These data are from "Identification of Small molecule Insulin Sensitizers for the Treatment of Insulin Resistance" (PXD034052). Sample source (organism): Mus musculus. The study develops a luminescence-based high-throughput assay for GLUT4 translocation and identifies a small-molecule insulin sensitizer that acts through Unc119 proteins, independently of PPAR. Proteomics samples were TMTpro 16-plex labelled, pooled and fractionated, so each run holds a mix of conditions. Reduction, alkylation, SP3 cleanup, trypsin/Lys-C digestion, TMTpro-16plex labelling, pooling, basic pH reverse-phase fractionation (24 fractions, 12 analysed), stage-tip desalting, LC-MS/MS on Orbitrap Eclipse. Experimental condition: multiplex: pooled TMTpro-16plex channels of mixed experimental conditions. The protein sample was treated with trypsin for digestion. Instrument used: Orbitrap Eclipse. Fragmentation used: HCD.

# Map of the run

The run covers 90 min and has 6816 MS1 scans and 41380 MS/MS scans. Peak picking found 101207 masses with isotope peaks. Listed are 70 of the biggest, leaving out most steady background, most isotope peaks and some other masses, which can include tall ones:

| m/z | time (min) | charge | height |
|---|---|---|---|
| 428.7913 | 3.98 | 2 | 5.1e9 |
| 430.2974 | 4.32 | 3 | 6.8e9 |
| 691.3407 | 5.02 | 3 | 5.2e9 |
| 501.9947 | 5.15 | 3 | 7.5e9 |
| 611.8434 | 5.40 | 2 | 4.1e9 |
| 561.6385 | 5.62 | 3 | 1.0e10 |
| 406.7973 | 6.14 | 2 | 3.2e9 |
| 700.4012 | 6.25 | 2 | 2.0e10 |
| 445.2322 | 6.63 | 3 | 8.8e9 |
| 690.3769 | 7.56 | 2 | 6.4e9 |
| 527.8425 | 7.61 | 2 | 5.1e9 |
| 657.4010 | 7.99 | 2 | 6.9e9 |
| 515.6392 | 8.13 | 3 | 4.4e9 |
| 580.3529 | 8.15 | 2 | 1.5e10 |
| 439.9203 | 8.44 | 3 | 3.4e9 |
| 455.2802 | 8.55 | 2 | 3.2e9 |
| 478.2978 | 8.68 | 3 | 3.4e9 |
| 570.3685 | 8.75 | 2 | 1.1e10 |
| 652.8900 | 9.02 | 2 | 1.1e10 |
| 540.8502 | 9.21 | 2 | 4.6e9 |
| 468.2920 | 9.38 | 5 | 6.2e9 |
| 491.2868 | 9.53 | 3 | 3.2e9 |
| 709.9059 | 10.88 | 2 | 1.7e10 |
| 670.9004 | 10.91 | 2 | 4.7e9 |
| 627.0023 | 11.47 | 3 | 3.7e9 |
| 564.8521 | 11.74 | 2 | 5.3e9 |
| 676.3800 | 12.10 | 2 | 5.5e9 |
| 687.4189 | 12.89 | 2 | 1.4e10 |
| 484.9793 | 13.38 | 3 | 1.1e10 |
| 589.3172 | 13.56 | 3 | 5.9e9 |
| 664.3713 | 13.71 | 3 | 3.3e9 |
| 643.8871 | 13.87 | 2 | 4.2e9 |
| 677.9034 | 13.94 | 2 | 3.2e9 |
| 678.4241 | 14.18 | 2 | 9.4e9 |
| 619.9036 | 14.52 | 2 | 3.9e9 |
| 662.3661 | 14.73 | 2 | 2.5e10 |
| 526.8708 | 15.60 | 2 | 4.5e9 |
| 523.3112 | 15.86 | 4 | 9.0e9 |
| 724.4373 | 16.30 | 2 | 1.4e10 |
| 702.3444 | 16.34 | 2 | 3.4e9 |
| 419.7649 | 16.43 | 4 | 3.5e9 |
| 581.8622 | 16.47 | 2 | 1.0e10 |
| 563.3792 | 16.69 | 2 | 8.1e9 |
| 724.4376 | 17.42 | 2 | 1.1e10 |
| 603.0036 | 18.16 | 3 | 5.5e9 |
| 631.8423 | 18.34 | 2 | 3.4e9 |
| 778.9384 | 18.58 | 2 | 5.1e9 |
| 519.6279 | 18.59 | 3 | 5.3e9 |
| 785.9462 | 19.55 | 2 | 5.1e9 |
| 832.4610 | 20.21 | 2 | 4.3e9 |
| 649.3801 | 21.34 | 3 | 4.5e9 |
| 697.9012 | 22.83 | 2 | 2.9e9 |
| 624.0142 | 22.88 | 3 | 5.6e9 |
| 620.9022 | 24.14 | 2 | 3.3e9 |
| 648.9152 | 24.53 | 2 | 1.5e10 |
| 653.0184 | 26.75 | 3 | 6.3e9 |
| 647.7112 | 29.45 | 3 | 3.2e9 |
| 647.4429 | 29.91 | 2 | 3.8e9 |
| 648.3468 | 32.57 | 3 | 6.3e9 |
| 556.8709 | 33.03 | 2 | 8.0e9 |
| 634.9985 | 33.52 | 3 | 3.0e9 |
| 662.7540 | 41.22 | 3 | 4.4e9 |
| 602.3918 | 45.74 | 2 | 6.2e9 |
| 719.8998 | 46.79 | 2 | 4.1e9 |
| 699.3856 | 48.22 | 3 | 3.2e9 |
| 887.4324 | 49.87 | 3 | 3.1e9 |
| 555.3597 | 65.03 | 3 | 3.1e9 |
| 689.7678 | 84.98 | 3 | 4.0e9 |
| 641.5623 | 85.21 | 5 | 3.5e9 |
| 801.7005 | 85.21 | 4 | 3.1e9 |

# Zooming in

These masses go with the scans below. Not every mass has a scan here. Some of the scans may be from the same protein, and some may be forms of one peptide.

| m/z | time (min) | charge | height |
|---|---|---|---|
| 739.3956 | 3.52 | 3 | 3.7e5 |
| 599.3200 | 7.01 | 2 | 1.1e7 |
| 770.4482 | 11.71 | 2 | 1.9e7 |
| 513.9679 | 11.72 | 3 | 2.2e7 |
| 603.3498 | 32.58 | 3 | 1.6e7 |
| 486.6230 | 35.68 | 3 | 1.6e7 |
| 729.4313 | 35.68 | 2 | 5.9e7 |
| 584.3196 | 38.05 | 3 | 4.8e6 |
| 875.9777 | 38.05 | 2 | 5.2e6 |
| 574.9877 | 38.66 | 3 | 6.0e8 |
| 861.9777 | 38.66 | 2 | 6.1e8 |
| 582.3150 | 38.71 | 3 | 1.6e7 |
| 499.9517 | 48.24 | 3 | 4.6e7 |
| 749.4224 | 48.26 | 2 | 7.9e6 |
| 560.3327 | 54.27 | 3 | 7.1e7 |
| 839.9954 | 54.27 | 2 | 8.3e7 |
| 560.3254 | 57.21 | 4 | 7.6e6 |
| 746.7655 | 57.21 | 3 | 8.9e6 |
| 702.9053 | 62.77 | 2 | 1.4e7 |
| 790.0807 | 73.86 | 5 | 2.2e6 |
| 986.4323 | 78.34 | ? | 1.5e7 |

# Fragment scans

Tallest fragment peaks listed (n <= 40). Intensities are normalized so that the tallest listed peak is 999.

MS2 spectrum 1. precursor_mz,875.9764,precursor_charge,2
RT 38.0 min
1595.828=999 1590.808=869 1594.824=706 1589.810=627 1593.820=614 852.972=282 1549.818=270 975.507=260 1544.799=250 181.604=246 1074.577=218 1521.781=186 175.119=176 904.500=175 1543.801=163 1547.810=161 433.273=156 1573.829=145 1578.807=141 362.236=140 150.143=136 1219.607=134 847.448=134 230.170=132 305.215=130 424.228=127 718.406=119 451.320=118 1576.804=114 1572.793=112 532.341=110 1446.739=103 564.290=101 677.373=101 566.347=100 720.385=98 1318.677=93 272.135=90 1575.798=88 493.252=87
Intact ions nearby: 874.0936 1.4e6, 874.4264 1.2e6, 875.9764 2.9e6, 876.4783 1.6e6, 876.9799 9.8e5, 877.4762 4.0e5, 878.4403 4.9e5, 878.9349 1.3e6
Top candidate: [TMTpro]-GAVS[Formyl]AEQVIAGFNR (high, 90%)
Source protein: Prefoldin subunit 2 (Pfdn2, O70591)
Fragment matches:
1595.828=999[unknown] 1590.808=869[unknown] 1594.824=706[unknown] 1589.810=627[unknown] 1593.820=614[unknown] 852.972=282[unknown] 1549.818=270[unknown] 975.507=260[b7] 1544.799=250[unknown] 181.604=246[unknown] 1074.577=218[b8] 1521.781=186[unknown] 175.119=176[y1] 904.500=175[y8] 1543.801=163[unknown] 1547.810=161[unknown] 433.273=156[b2] 1573.829=145[unknown] 1578.807=141[unknown] 362.236=140[b1] 150.143=136[unknown] 1219.607=134[y11] 847.448=134[b6] 230.170=132[unknown] 305.215=130[intact tag] 424.228=127[unknown] 718.406=119[b5] 451.320=118[unknown] 1576.804=114[unknown] 1572.793=112[unknown] 532.341=110[b3] 1446.739=103[unknown] 564.290=101[y5] 677.373=101[y6] 566.347=100[unknown] 720.385=98[unknown] 1318.677=93[y12] 272.135=90[y2-NH3] 1575.798=88[unknown] 493.252=87[y4]

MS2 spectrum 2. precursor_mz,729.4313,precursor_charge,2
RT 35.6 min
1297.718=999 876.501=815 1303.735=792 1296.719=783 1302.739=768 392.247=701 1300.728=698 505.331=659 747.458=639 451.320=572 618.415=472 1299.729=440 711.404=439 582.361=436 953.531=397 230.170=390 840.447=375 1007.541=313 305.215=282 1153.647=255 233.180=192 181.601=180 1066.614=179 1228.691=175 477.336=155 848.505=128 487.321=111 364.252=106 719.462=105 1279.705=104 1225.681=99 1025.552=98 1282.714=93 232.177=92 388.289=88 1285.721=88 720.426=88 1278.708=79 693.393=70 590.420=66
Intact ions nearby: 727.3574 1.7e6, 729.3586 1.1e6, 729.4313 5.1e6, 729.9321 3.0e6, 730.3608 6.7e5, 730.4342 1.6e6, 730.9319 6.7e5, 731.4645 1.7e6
Top candidate: [TMTpro]-SLLEEMK[TMTpro] (high, 90%); else [TMTpro]-SILEEMK[TMTpro] (very low, 5%)
Leucine and isoleucine cannot be told apart here.
Source protein: AP-3 complex subunit delta-1 (Ap3d1, O54774) (or a close relative)
Fragment matches, taking the likeliest candidate:
1297.718=999[unknown] 876.501=815[b5] 1303.735=792[unknown] 1296.719=783[unknown] 1302.739=768[unknown] 392.247=701[b1] 1300.728=698[unknown] 505.331=659[b2] 747.458=639[b4] 451.320=572[y1] 618.415=472[b3] 1299.729=440[unknown] 711.404=439[y3] 582.361=436[y2] 953.531=397[y5] 230.170=390[unknown] 840.447=375[y4] 1007.541=313[b6] 305.215=282[intact tag] 1153.647=255[unknown] 233.180=192[unknown] 181.601=180[unknown] 1066.614=179[y6] 1228.691=175[unknown] 477.336=155[a2] 848.505=128[a5] 487.321=111[b2-H2O] 364.252=106[a1] 719.462=105[a4] 1279.705=104[unknown] 1225.681=99[unknown] 1025.552=98[unknown] 1282.714=93[unknown] 232.177=92[unknown] 388.289=88[unknown] 1285.721=88[unknown] 720.426=88[parent-H2O(2+)] 1278.708=79[unknown] 693.393=70[y3-H2O] 590.420=66[a3]

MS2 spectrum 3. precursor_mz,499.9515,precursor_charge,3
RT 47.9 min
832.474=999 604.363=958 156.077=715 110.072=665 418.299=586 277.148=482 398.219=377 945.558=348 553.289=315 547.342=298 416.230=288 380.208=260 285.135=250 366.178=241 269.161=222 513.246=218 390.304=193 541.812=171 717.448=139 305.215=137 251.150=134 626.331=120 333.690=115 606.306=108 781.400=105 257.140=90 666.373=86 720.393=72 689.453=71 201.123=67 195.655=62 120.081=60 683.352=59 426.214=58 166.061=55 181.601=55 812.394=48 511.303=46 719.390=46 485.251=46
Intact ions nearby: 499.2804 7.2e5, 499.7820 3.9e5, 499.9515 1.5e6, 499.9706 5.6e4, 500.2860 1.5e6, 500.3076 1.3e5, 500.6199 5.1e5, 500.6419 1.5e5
Top candidate: [TMTpro]-IEGLDIHFIH (very high, 99%)
Source protein: Epoxide hydrolase 1 (Ephx1, Q9D379)
Fragment matches:
832.474=999[b5] 604.363=958[b3] 156.077=715[y1] 110.072=665[imm. H] 418.299=586[b1] 277.148=482[y4(2+)] 398.219=377[y3-H2O] 945.558=348[b6] 553.289=315[y4] 547.342=298[b2] 416.230=288[y3] 380.208=260[unknown] 285.135=250[int. HF] 366.178=241[int. DIH] 269.161=222[y2] 513.246=218[int. DIHF] 390.304=193[a1] 541.812=171[b7(2+)] 717.448=139[b4] 305.215=137[intact tag] 251.150=134[y2-H2O] 626.331=120[unknown] 333.690=115[y5(2+)] 606.306=108[unknown] 781.400=105[y6] 257.140=90[int. HF-CO] 666.373=86[y5] 720.393=72[unknown] 689.453=71[a4] 201.123=67[unknown] 195.655=62[unknown] 120.081=60[imm. F] 683.352=59[unknown] 426.214=58[unknown] 166.061=55[unknown] 181.601=55[unknown] 812.394=48[unknown] 511.303=46[int. IHFI] 719.390=46[unknown] 485.251=46[unknown]

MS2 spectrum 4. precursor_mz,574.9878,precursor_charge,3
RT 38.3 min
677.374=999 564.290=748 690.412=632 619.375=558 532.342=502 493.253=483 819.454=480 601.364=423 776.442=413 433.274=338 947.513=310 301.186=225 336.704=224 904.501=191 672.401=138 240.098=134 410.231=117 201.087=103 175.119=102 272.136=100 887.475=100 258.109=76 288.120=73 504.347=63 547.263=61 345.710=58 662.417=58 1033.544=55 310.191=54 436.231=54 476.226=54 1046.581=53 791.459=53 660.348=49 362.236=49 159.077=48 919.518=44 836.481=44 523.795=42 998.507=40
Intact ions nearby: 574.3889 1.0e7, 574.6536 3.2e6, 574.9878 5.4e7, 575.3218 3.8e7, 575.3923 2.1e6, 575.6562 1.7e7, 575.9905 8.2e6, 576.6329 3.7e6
Relative to scan 1, the neutral mass is about 28.00 Da lighter. The peaks in common include that scan's b1, b2, b3, y1, y4, y5, y6 and y8. Shifted by that mass: scan 1's b5 to 690.41, b6 to 819.45, b7 to 947.51, b8 to 1046.58.
Top candidate: [TMTpro]-GAVSAEQVIAGFNR (very high, 99%)
Source protein: Prefoldin subunit 2 (Pfdn2, O70591)
Fragment matches:
677.374=999[y6] 564.290=748[y5] 690.412=632[b5] 619.375=558[b4] 532.342=502[b3] 493.253=483[y4] 819.454=480[b6] 601.364=423[b4-H2O] 776.442=413[y7] 433.274=338[b2] 947.513=310[b7] 301.186=225[unknown] 336.704=224[unknown] 904.501=191[y8] 672.401=138[b5-H2O] 240.098=134[int. EQ-H2O] 410.231=117[unknown] 201.087=103[int. AE] 175.119=102[y1] 272.136=100[y2-NH3] 887.475=100[y8-NH3] 258.109=76[int. EQ] 288.120=73[int. SAE] 504.347=63[a3] 547.263=61[y5-NH3] 345.710=58[unknown] 662.417=58[a5] 1033.544=55[y9] 310.191=54[unknown] 436.231=54[y3] 476.226=54[y4-NH3] 1046.581=53[b8] 791.459=53[a6] 660.348=49[y6-NH3] 362.236=49[b1] 159.077=48[int. SA] 919.518=44[a7] 836.481=44[unknown] 523.795=42[unknown] 998.507=40[unknown]

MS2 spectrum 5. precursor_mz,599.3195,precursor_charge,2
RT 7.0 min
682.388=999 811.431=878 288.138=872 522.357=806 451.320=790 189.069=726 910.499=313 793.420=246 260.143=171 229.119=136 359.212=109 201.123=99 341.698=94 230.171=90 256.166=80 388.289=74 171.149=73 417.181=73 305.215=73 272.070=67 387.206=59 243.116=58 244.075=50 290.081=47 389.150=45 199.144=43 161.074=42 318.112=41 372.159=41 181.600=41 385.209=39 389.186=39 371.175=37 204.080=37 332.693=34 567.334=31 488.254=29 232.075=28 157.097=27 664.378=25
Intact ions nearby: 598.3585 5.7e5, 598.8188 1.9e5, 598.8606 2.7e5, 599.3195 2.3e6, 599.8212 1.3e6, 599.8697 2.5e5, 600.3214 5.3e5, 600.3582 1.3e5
Top candidate: MGVVEC[Carbamidomethyl]AK[TMTpro] (very high, 99%)
Source protein: Proliferation-associated protein 2G4 (Pa2g4, P50580)
Fragment matches:
682.388=999[y3] 811.431=878[y4] 288.138=872[b3] 522.357=806[y2] 451.320=790[y1] 189.069=726[b2] 910.499=313[y5] 793.420=246[y4-H2O] 260.143=171[a3] 229.119=136[int. VE] 359.212=109[a4] 201.123=99[int. VE-CO] 341.698=94[unknown] 230.171=90[unknown] 256.166=80[int. GVV] 388.289=74[unknown] 171.149=73[int. VV-CO] 417.181=73[unknown] 305.215=73[intact tag] 272.070=67[int. EC[Carbamidomethyl]-H2O] 387.206=59[b4] 243.116=58[unknown] 244.075=50[unknown] 290.081=47[int. EC[Carbamidomethyl]] 389.150=45[int. VEC[Carbamidomethyl]] 199.144=43[int. VV] 161.074=42[a2] 318.112=41[unknown] 372.159=41[unknown] 181.600=41[unknown] 385.209=39[int. GVVE] 389.186=39[unknown] 371.175=37[unknown] 204.080=37[int. C[Carbamidomethyl]A-CO] 332.693=34[unknown] 567.334=31[unknown] 488.254=29[unknown] 232.075=28[int. C[Carbamidomethyl]A] 157.097=27[int. GV] 664.378=25[y3-H2O]

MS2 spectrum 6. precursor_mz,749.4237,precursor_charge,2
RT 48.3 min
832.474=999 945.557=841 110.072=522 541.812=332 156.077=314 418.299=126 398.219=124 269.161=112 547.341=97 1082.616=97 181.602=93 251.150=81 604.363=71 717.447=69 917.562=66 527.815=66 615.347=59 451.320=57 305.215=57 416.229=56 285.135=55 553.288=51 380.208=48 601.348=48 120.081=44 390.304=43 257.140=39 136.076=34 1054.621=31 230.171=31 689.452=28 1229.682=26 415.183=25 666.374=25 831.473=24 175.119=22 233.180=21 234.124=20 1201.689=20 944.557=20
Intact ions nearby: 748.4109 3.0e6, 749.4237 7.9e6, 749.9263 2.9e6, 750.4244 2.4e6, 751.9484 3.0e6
Same neutral mass as scan 3, in a different charge state and at about the same time. The peaks in common include that scan's b5, b6, b7(2+), y1, y2, y3, y4 and y5.
Top candidate: [TMTpro]-IEGLDIHFIH (very high, 99%)
Source protein: Epoxide hydrolase 1 (Ephx1, Q9D379)
Fragment matches:
832.474=999[b5] 945.557=841[b6] 110.072=522[imm. H] 541.812=332[b7(2+)] 156.077=314[y1] 418.299=126[b1] 398.219=124[y3-H2O] 269.161=112[y2] 547.341=97[b2] 1082.616=97[b7] 181.602=93[unknown] 251.150=81[y2-H2O] 604.363=71[b3] 717.447=69[b4] 917.562=66[a6] 527.815=66[unknown] 615.347=59[b8(2+)] 451.320=57[unknown] 305.215=57[intact tag] 416.229=56[y3] 285.135=55[int. HF] 553.288=51[y4] 380.208=48[unknown] 601.348=48[unknown] 120.081=44[imm. F] 390.304=43[a1] 257.140=39[int. HF-CO] 136.076=34[unknown] 1054.621=31[a7] 230.171=31[unknown] 689.452=28[a4] 1229.682=26[b8] 415.183=25[int. EGLD] 666.374=25[y5] 831.473=24[unknown] 175.119=22[unknown] 233.180=21[unknown] 234.124=20[unknown] 1201.689=20[a8] 944.557=20[unknown]

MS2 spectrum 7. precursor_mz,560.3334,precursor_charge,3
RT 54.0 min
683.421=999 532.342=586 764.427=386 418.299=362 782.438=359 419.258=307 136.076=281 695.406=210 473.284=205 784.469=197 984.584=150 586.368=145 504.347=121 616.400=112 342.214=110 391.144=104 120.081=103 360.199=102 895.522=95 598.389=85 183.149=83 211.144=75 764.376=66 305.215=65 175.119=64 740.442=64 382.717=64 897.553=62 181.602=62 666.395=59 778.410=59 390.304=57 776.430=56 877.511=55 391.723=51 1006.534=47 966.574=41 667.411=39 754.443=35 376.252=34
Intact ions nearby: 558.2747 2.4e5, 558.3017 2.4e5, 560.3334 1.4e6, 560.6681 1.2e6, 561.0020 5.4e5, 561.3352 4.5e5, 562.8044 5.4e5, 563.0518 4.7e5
Top candidate: [TMTpro]-NIYSLTPLLGQR (very high, 99%)
Source protein: Epoxide hydrolase 1 (Ephx1, Q9D379)
Fragment matches:
683.421=999[y6] 532.342=586[b2] 764.427=386[b4-H2O] 418.299=362[unknown] 782.438=359[b4] 419.258=307[b1] 136.076=281[imm. Y] 695.406=210[b3] 473.284=205[y4] 784.469=197[y7] 984.584=150[y9] 586.368=145[y5] 504.347=121[a2] 616.400=112[unknown] 342.214=110[y6(2+)] 391.144=104[unknown] 120.081=103[unknown] 360.199=102[y3] 895.522=95[b5] 598.389=85[unknown] 183.149=83[int. PL-CO] 211.144=75[int. PL] 764.376=66[unknown] 305.215=65[intact tag] 175.119=64[y1] 740.442=64[unknown] 382.717=64[unknown] 897.553=62[y8] 181.602=62[unknown] 666.395=59[y6-NH3] 778.410=59[unknown] 390.304=57[unknown] 776.430=56[unknown] 877.511=55[b5-H2O] 391.723=51[unknown] 1006.534=47[unknown] 966.574=41[y9-H2O] 667.411=39[a3] 754.443=35[a4] 376.252=34[unknown]

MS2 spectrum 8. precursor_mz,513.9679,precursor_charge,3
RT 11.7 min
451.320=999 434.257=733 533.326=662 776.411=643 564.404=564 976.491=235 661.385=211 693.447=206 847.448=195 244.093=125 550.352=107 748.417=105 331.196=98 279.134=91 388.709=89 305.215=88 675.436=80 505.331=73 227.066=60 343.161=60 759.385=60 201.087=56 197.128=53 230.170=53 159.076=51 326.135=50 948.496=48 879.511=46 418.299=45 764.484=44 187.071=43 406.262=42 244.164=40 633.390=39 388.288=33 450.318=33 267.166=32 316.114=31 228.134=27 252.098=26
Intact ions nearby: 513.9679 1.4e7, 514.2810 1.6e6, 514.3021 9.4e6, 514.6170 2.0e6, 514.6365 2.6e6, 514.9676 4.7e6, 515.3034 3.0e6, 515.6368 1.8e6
Top candidate: [TMTpro]-EVQDAELK[TMTpro] (very high, 99%)
Source protein: Proliferation-associated protein 2G4 (Pa2g4, P50580)
Fragment matches:
451.320=999[y1] 434.257=733[b1] 533.326=662[b2] 776.411=643[b4] 564.404=564[y2] 976.491=235[b6] 661.385=211[b3] 693.447=206[y3] 847.448=195[b5] 244.093=125[int. QD] 550.352=107[unknown] 748.417=105[a4] 331.196=98[unknown] 279.134=91[unknown] 388.709=89[unknown] 305.215=88[intact tag] 675.436=80[y3-H2O] 505.331=73[a2] 227.066=60[unknown] 343.161=60[int. VQD] 759.385=60[b4-NH3] 201.087=56[int. AE] 197.128=53[unknown] 230.170=53[unknown] 159.076=51[int. DA-CO] 326.135=50[unknown] 948.496=48[a6] 879.511=46[y5] 418.299=45[unknown] 764.484=44[y4] 187.071=43[int. DA] 406.262=42[a1] 244.164=40[unknown] 633.390=39[a3] 388.288=33[unknown] 450.318=33[unknown] 267.166=32[unknown] 316.114=31[int. DAE] 228.134=27[int. VQ] 252.098=26[unknown]

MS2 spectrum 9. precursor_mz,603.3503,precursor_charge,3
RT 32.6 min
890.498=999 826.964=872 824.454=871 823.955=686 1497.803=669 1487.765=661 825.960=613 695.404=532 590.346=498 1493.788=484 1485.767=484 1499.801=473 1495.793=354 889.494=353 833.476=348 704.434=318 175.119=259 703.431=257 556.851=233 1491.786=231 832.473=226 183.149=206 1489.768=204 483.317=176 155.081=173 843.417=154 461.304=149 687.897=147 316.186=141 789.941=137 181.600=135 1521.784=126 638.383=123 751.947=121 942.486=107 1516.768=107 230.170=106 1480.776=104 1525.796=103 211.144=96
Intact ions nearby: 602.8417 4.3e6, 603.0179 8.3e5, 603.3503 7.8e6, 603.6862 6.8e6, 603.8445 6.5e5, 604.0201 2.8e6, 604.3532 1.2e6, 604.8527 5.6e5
Top candidate: [TMTpro]-EK[TMTpro]VFYNIMR (high, 90%)
Source protein: Epoxide hydrolase 1 (Ephx1, Q9D379)
Fragment matches:
890.498=999[unknown] 826.964=872[unknown] 824.454=871[unknown] 823.955=686[unknown] 1497.803=669[unknown] 1487.765=661[unknown] 825.960=613[unknown] 695.404=532[b6(2+)] 590.346=498[unknown] 1493.788=484[unknown] 1485.767=484[unknown] 1499.801=473[unknown] 1495.793=354[unknown] 889.494=353[unknown] 833.476=348[unknown] 704.434=318[unknown] 175.119=259[y1] 703.431=257[unknown] 556.851=233[b4(2+)] 1491.786=231[unknown] 832.473=226[unknown] 183.149=206[unknown] 1489.768=204[unknown] 483.317=176[b3(2+)] 155.081=173[unknown] 843.417=154[y6] 461.304=149[unknown] 687.897=147[y8(2+)] 316.186=141[unknown] 789.941=137[unknown] 181.600=135[unknown] 1521.784=126[unknown] 638.383=123[b5(2+)] 751.947=121[b7(2+)] 942.486=107[y7] 1516.768=107[unknown] 230.170=106[unknown] 1480.776=104[unknown] 1525.796=103[unknown] 211.144=96[unknown]

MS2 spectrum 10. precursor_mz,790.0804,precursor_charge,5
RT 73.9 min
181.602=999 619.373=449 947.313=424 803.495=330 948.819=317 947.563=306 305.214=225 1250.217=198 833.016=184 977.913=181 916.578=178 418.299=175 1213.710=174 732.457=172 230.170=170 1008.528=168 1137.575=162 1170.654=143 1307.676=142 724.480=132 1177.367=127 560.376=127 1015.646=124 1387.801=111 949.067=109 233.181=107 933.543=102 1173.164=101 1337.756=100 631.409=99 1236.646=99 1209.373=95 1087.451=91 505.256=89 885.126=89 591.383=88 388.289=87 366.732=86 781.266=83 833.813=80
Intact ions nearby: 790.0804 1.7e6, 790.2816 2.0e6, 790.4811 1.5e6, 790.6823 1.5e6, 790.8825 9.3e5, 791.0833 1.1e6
Top candidate: [TMTpro]-LSNLALVK[TMTpro]PEK[TMTpro]TK[TMTpro]AVENYLIQMAR (very high, 99%)
Source protein: Programmed cell death protein 5 (Pdcd5, P56812)
Fragment matches:
181.602=999[unknown] 619.373=449[b3] 947.313=424[unknown] 803.495=330[b5] 948.819=317[unknown] 947.563=306[unknown] 305.214=225[intact tag] 1250.217=198[y16(2+)] 833.016=184[unknown] 977.913=181[y17(3+)] 916.578=178[b6] 418.299=175[b1] 1213.710=174[unknown] 732.457=172[b4] 230.170=170[unknown] 1008.528=168[y8] 1137.575=162[y9] 1170.654=143[unknown] 1307.676=142[y11] 724.480=132[b8(2+)] 1177.367=127[unknown] 560.376=127[unknown] 1015.646=124[b7] 1387.801=111[unknown] 949.067=109[unknown] 233.181=107[unknown] 933.543=102[unknown] 1173.164=101[unknown] 1337.756=100[unknown] 631.409=99[unknown] 1236.646=99[y10] 1209.373=95[unknown] 1087.451=91[unknown] 505.256=89[y4] 885.126=89[unknown] 591.383=88[a3] 388.289=87[unknown] 366.732=86[unknown] 781.266=83[unknown] 833.813=80[y16(3+)]

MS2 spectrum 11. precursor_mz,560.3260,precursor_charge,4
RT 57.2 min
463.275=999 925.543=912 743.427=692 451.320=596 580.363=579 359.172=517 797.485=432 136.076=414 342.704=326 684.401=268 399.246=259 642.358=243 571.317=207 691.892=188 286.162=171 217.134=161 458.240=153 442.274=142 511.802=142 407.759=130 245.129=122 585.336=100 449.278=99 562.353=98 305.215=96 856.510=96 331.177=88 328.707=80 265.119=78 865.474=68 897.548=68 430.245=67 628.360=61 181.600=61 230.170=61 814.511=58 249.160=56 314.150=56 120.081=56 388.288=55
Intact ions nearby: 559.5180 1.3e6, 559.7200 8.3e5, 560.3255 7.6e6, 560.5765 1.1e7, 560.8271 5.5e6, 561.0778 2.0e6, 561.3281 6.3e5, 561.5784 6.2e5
Top candidate: [TMTpro]-HELLQPFNVLYEK[TMTpro] (very high, 99%)
Source protein: Proliferation-associated protein 2G4 (Pa2g4, P50580)
Fragment matches:
463.275=999[b5(2+)] 925.543=912[b5] 743.427=692[y3] 451.320=596[y1] 580.363=579[y2] 359.172=517[int. PFN] 797.485=432[b4] 136.076=414[imm. Y] 342.704=326[b3(2+)] 684.401=268[b3] 399.246=259[b4(2+)] 642.358=243[b8(2+)] 571.317=207[b2] 691.892=188[b9(2+)] 286.162=171[b2(2+)] 217.134=161[int. PF-CO] 458.240=153[int. PFNV] 442.274=142[b1] 511.802=142[b6(2+)] 407.759=130[unknown] 245.129=122[int. PF] 585.336=100[b7(2+)] 449.278=99[unknown] 562.353=98[y2-H2O] 305.215=96[intact tag] 856.510=96[y4] 331.177=88[unknown] 328.707=80[unknown] 265.119=78[unknown] 865.474=68[unknown] 897.548=68[a5] 430.245=67[unknown] 628.360=61[unknown] 181.600=61[unknown] 230.170=61[unknown] 814.511=58[unknown] 249.160=56[unknown] 314.150=56[unknown] 120.081=56[imm. F] 388.288=55[unknown]

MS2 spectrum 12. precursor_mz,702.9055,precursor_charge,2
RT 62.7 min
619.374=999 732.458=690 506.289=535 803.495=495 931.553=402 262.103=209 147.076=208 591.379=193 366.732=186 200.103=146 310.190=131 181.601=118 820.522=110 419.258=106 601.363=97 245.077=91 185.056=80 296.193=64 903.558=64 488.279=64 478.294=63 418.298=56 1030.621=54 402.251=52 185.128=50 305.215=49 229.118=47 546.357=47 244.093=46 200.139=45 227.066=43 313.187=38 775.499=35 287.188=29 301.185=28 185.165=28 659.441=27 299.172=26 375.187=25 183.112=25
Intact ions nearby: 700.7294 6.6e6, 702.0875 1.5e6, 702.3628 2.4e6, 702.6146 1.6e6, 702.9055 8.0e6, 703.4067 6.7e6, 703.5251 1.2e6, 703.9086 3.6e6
Top candidate: [TMTpro]-NSILAQVLDQ (very high, 99%)
Source protein: Programmed cell death protein 5 (Pdcd5, P56812)
Fragment matches:
619.374=999[b3] 732.458=690[b4] 506.289=535[b2] 803.495=495[b5] 931.553=402[b6] 262.103=209[y2] 147.076=208[y1] 591.379=193[a3] 366.732=186[unknown] 200.103=146[int. AQ] 310.190=131[unknown] 181.601=118[unknown] 820.522=110[unknown] 419.258=106[b1] 601.363=97[b3-H2O] 245.077=91[y2-NH3] 185.056=80[unknown] 296.193=64[unknown] 903.558=64[a6] 488.279=64[b2-H2O] 478.294=63[a2] 418.298=56[unknown] 1030.621=54[b7] 402.251=52[unknown] 185.128=50[int. LA] 305.215=49[intact tag] 229.118=47[int. LD] 546.357=47[unknown] 244.093=46[y2-H2O] 200.139=45[unknown] 227.066=43[unknown] 313.187=38[int. LAQ] 775.499=35[a5] 287.188=29[unknown] 301.185=28[unknown] 185.165=28[unknown] 659.441=27[unknown] 299.172=26[int. AQV] 375.187=25[y3] 183.112=25[unknown]

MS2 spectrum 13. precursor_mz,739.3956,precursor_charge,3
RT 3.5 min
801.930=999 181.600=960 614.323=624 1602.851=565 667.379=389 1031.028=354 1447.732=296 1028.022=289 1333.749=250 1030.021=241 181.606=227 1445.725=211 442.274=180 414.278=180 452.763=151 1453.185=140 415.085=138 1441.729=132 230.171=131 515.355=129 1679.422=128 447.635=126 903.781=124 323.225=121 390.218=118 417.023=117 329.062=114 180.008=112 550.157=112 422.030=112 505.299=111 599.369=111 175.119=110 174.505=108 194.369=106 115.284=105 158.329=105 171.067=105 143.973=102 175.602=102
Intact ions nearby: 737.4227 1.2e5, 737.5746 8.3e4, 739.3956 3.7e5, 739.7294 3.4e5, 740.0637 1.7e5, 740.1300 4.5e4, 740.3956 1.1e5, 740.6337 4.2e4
Top candidate: [TMTpro]-HGDPGDAAQQEAK[TMTpro]QR (high, 90%)
Source protein: Programmed cell death protein 5 (Pdcd5, P56812)
Fragment matches:
801.930=999[y12(2+)] 181.600=960[unknown] 614.323=624[b3] 1602.851=565[y12] 667.379=389[y9(2+)] 1031.028=354[unknown] 1447.732=296[unknown] 1028.022=289[unknown] 1333.749=250[y9] 1030.021=241[unknown] 181.606=227[unknown] 1445.725=211[unknown] 442.274=180[b1] 414.278=180[a1] 452.763=151[unknown] 1453.185=140[unknown] 415.085=138[unknown] 1441.729=132[unknown] 230.171=131[unknown] 515.355=129[unknown] 1679.422=128[unknown] 447.635=126[unknown] 903.781=124[unknown] 323.225=121[unknown] 390.218=118[unknown] 417.023=117[unknown] 329.062=114[unknown] 180.008=112[unknown] 550.157=112[unknown] 422.030=112[unknown] 505.299=111[unknown] 599.369=111[unknown] 175.119=110[y1] 174.505=108[unknown] 194.369=106[unknown] 115.284=105[unknown] 158.329=105[unknown] 171.067=105[unknown] 143.973=102[unknown] 175.602=102[unknown]

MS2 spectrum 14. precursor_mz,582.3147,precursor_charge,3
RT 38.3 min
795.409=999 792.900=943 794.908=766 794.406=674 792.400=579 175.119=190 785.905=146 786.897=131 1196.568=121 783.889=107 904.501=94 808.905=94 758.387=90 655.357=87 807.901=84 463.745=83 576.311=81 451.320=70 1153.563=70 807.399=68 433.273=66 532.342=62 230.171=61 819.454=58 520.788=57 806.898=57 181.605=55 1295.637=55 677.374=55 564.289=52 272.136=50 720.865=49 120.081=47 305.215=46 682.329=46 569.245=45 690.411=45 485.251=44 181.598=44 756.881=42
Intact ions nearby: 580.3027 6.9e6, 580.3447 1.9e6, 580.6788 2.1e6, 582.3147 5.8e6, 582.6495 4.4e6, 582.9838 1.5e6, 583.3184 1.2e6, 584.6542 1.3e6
Top candidate: [TMTpro]-GAVSAEQVIAGFNR + a sodium ion in place of a proton (+21.982 Da) (site open) (low, 40%); else another sequence or form (low, 60%)
Source protein: Prefoldin subunit 2 (Pfdn2, O70591), if the peptide is right
Fragment matches:
795.409=999[unknown] 792.900=943[unknown] 794.908=766[unknown] 794.406=674[unknown] 792.400=579[unknown] 175.119=190[y1] 785.905=146[unknown] 786.897=131[unknown] 1196.568=121[y11-NH3] 783.889=107[unknown] 904.501=94[y8] 808.905=94[unknown] 758.387=90[unknown] 655.357=87[unknown] 807.901=84[unknown] 463.745=83[unknown] 576.311=81[parent-H2O(3+)] 451.320=70[unknown] 1153.563=70[unknown] 807.399=68[unknown] 433.273=66[b2] 532.342=62[b3] 230.171=61[unknown] 819.454=58[unknown] 520.788=57[unknown] 806.898=57[unknown] 181.605=55[unknown] 1295.637=55[y12-NH3] 677.374=55[y6] 564.289=52[y5] 272.136=50[y2-NH3] 720.865=49[unknown] 120.081=47[imm. F] 305.215=46[intact tag] 682.329=46[unknown] 569.245=45[unknown] 690.411=45[b5] 485.251=44[unknown] 181.598=44[unknown] 756.881=42[unknown]

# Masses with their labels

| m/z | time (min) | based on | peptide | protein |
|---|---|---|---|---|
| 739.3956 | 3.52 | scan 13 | [TMTpro]-HGDPGDAAQQEAK[TMTpro]QR | Pdcd5 |
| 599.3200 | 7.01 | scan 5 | MGVVEC[Carbamidomethyl]AK[TMTpro] | Pa2g4 |
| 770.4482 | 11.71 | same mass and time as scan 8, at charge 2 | [TMTpro]-EVQDAELK[TMTpro] | Pa2g4 |
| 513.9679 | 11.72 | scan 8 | [TMTpro]-EVQDAELK[TMTpro] | Pa2g4 |
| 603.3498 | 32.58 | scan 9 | [TMTpro]-EK[TMTpro]VFYNIMR | Ephx1 |
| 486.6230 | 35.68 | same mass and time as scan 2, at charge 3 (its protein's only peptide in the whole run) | [TMTpro]-SLLEEMK[TMTpro] | Ap3d1 (or a close relative) (rests on one peptide) |
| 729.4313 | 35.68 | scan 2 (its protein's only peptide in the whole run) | [TMTpro]-SLLEEMK[TMTpro] | Ap3d1 (or a close relative) (rests on one peptide) |
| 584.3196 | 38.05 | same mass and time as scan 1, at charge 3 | [TMTpro]-GAVS[Formyl]AEQVIAGFNR | Pfdn2 |
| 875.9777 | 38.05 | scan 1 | [TMTpro]-GAVS[Formyl]AEQVIAGFNR | Pfdn2 |
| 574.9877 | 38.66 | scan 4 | [TMTpro]-GAVSAEQVIAGFNR | Pfdn2 |
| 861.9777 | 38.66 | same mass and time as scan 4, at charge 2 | [TMTpro]-GAVSAEQVIAGFNR | Pfdn2 |
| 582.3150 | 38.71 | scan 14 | [TMTpro]-GAVSAEQVIAGFNR with a sodium ion in place of a proton (+21.982 Da) (unlocalised) (only a guess) | Pfdn2, if the peptide is right |
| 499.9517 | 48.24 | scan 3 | [TMTpro]-IEGLDIHFIH | Ephx1 |
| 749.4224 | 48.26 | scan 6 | [TMTpro]-IEGLDIHFIH | Ephx1 |
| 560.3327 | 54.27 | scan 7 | [TMTpro]-NIYSLTPLLGQR | Ephx1 |
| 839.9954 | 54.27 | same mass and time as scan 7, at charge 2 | [TMTpro]-NIYSLTPLLGQR | Ephx1 |
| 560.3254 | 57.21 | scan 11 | [TMTpro]-HELLQPFNVLYEK[TMTpro] | Pa2g4 |
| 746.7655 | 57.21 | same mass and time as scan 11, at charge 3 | [TMTpro]-HELLQPFNVLYEK[TMTpro] | Pa2g4 |
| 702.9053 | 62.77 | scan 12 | [TMTpro]-NSILAQVLDQ | Pdcd5 |
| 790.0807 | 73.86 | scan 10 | [TMTpro]-LSNLALVK[TMTpro]PEK[TMTpro]TK[TMTpro]AVENYLIQMAR | Pdcd5 |
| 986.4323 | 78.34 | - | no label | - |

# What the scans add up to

- Scans 3, 6, 7 and 9: 3 peptides of Epoxide hydrolase 1 (Ephx1, Q9D379). These scans cover residues 120-129, 256-267 and 287-295 of its 455 residues.
- Scans 5, 8 and 11: 3 peptides of Proliferation-associated protein 2G4 (Pa2g4, P50580). These scans cover residues 291-311 and 348-355 of its 394 residues.
- Scans 10, 12 and 13: 3 peptides of Programmed cell death protein 5 (Pdcd5, P56812). These scans cover residues 21-35, 41-50 and 56-79 of its 126 residues.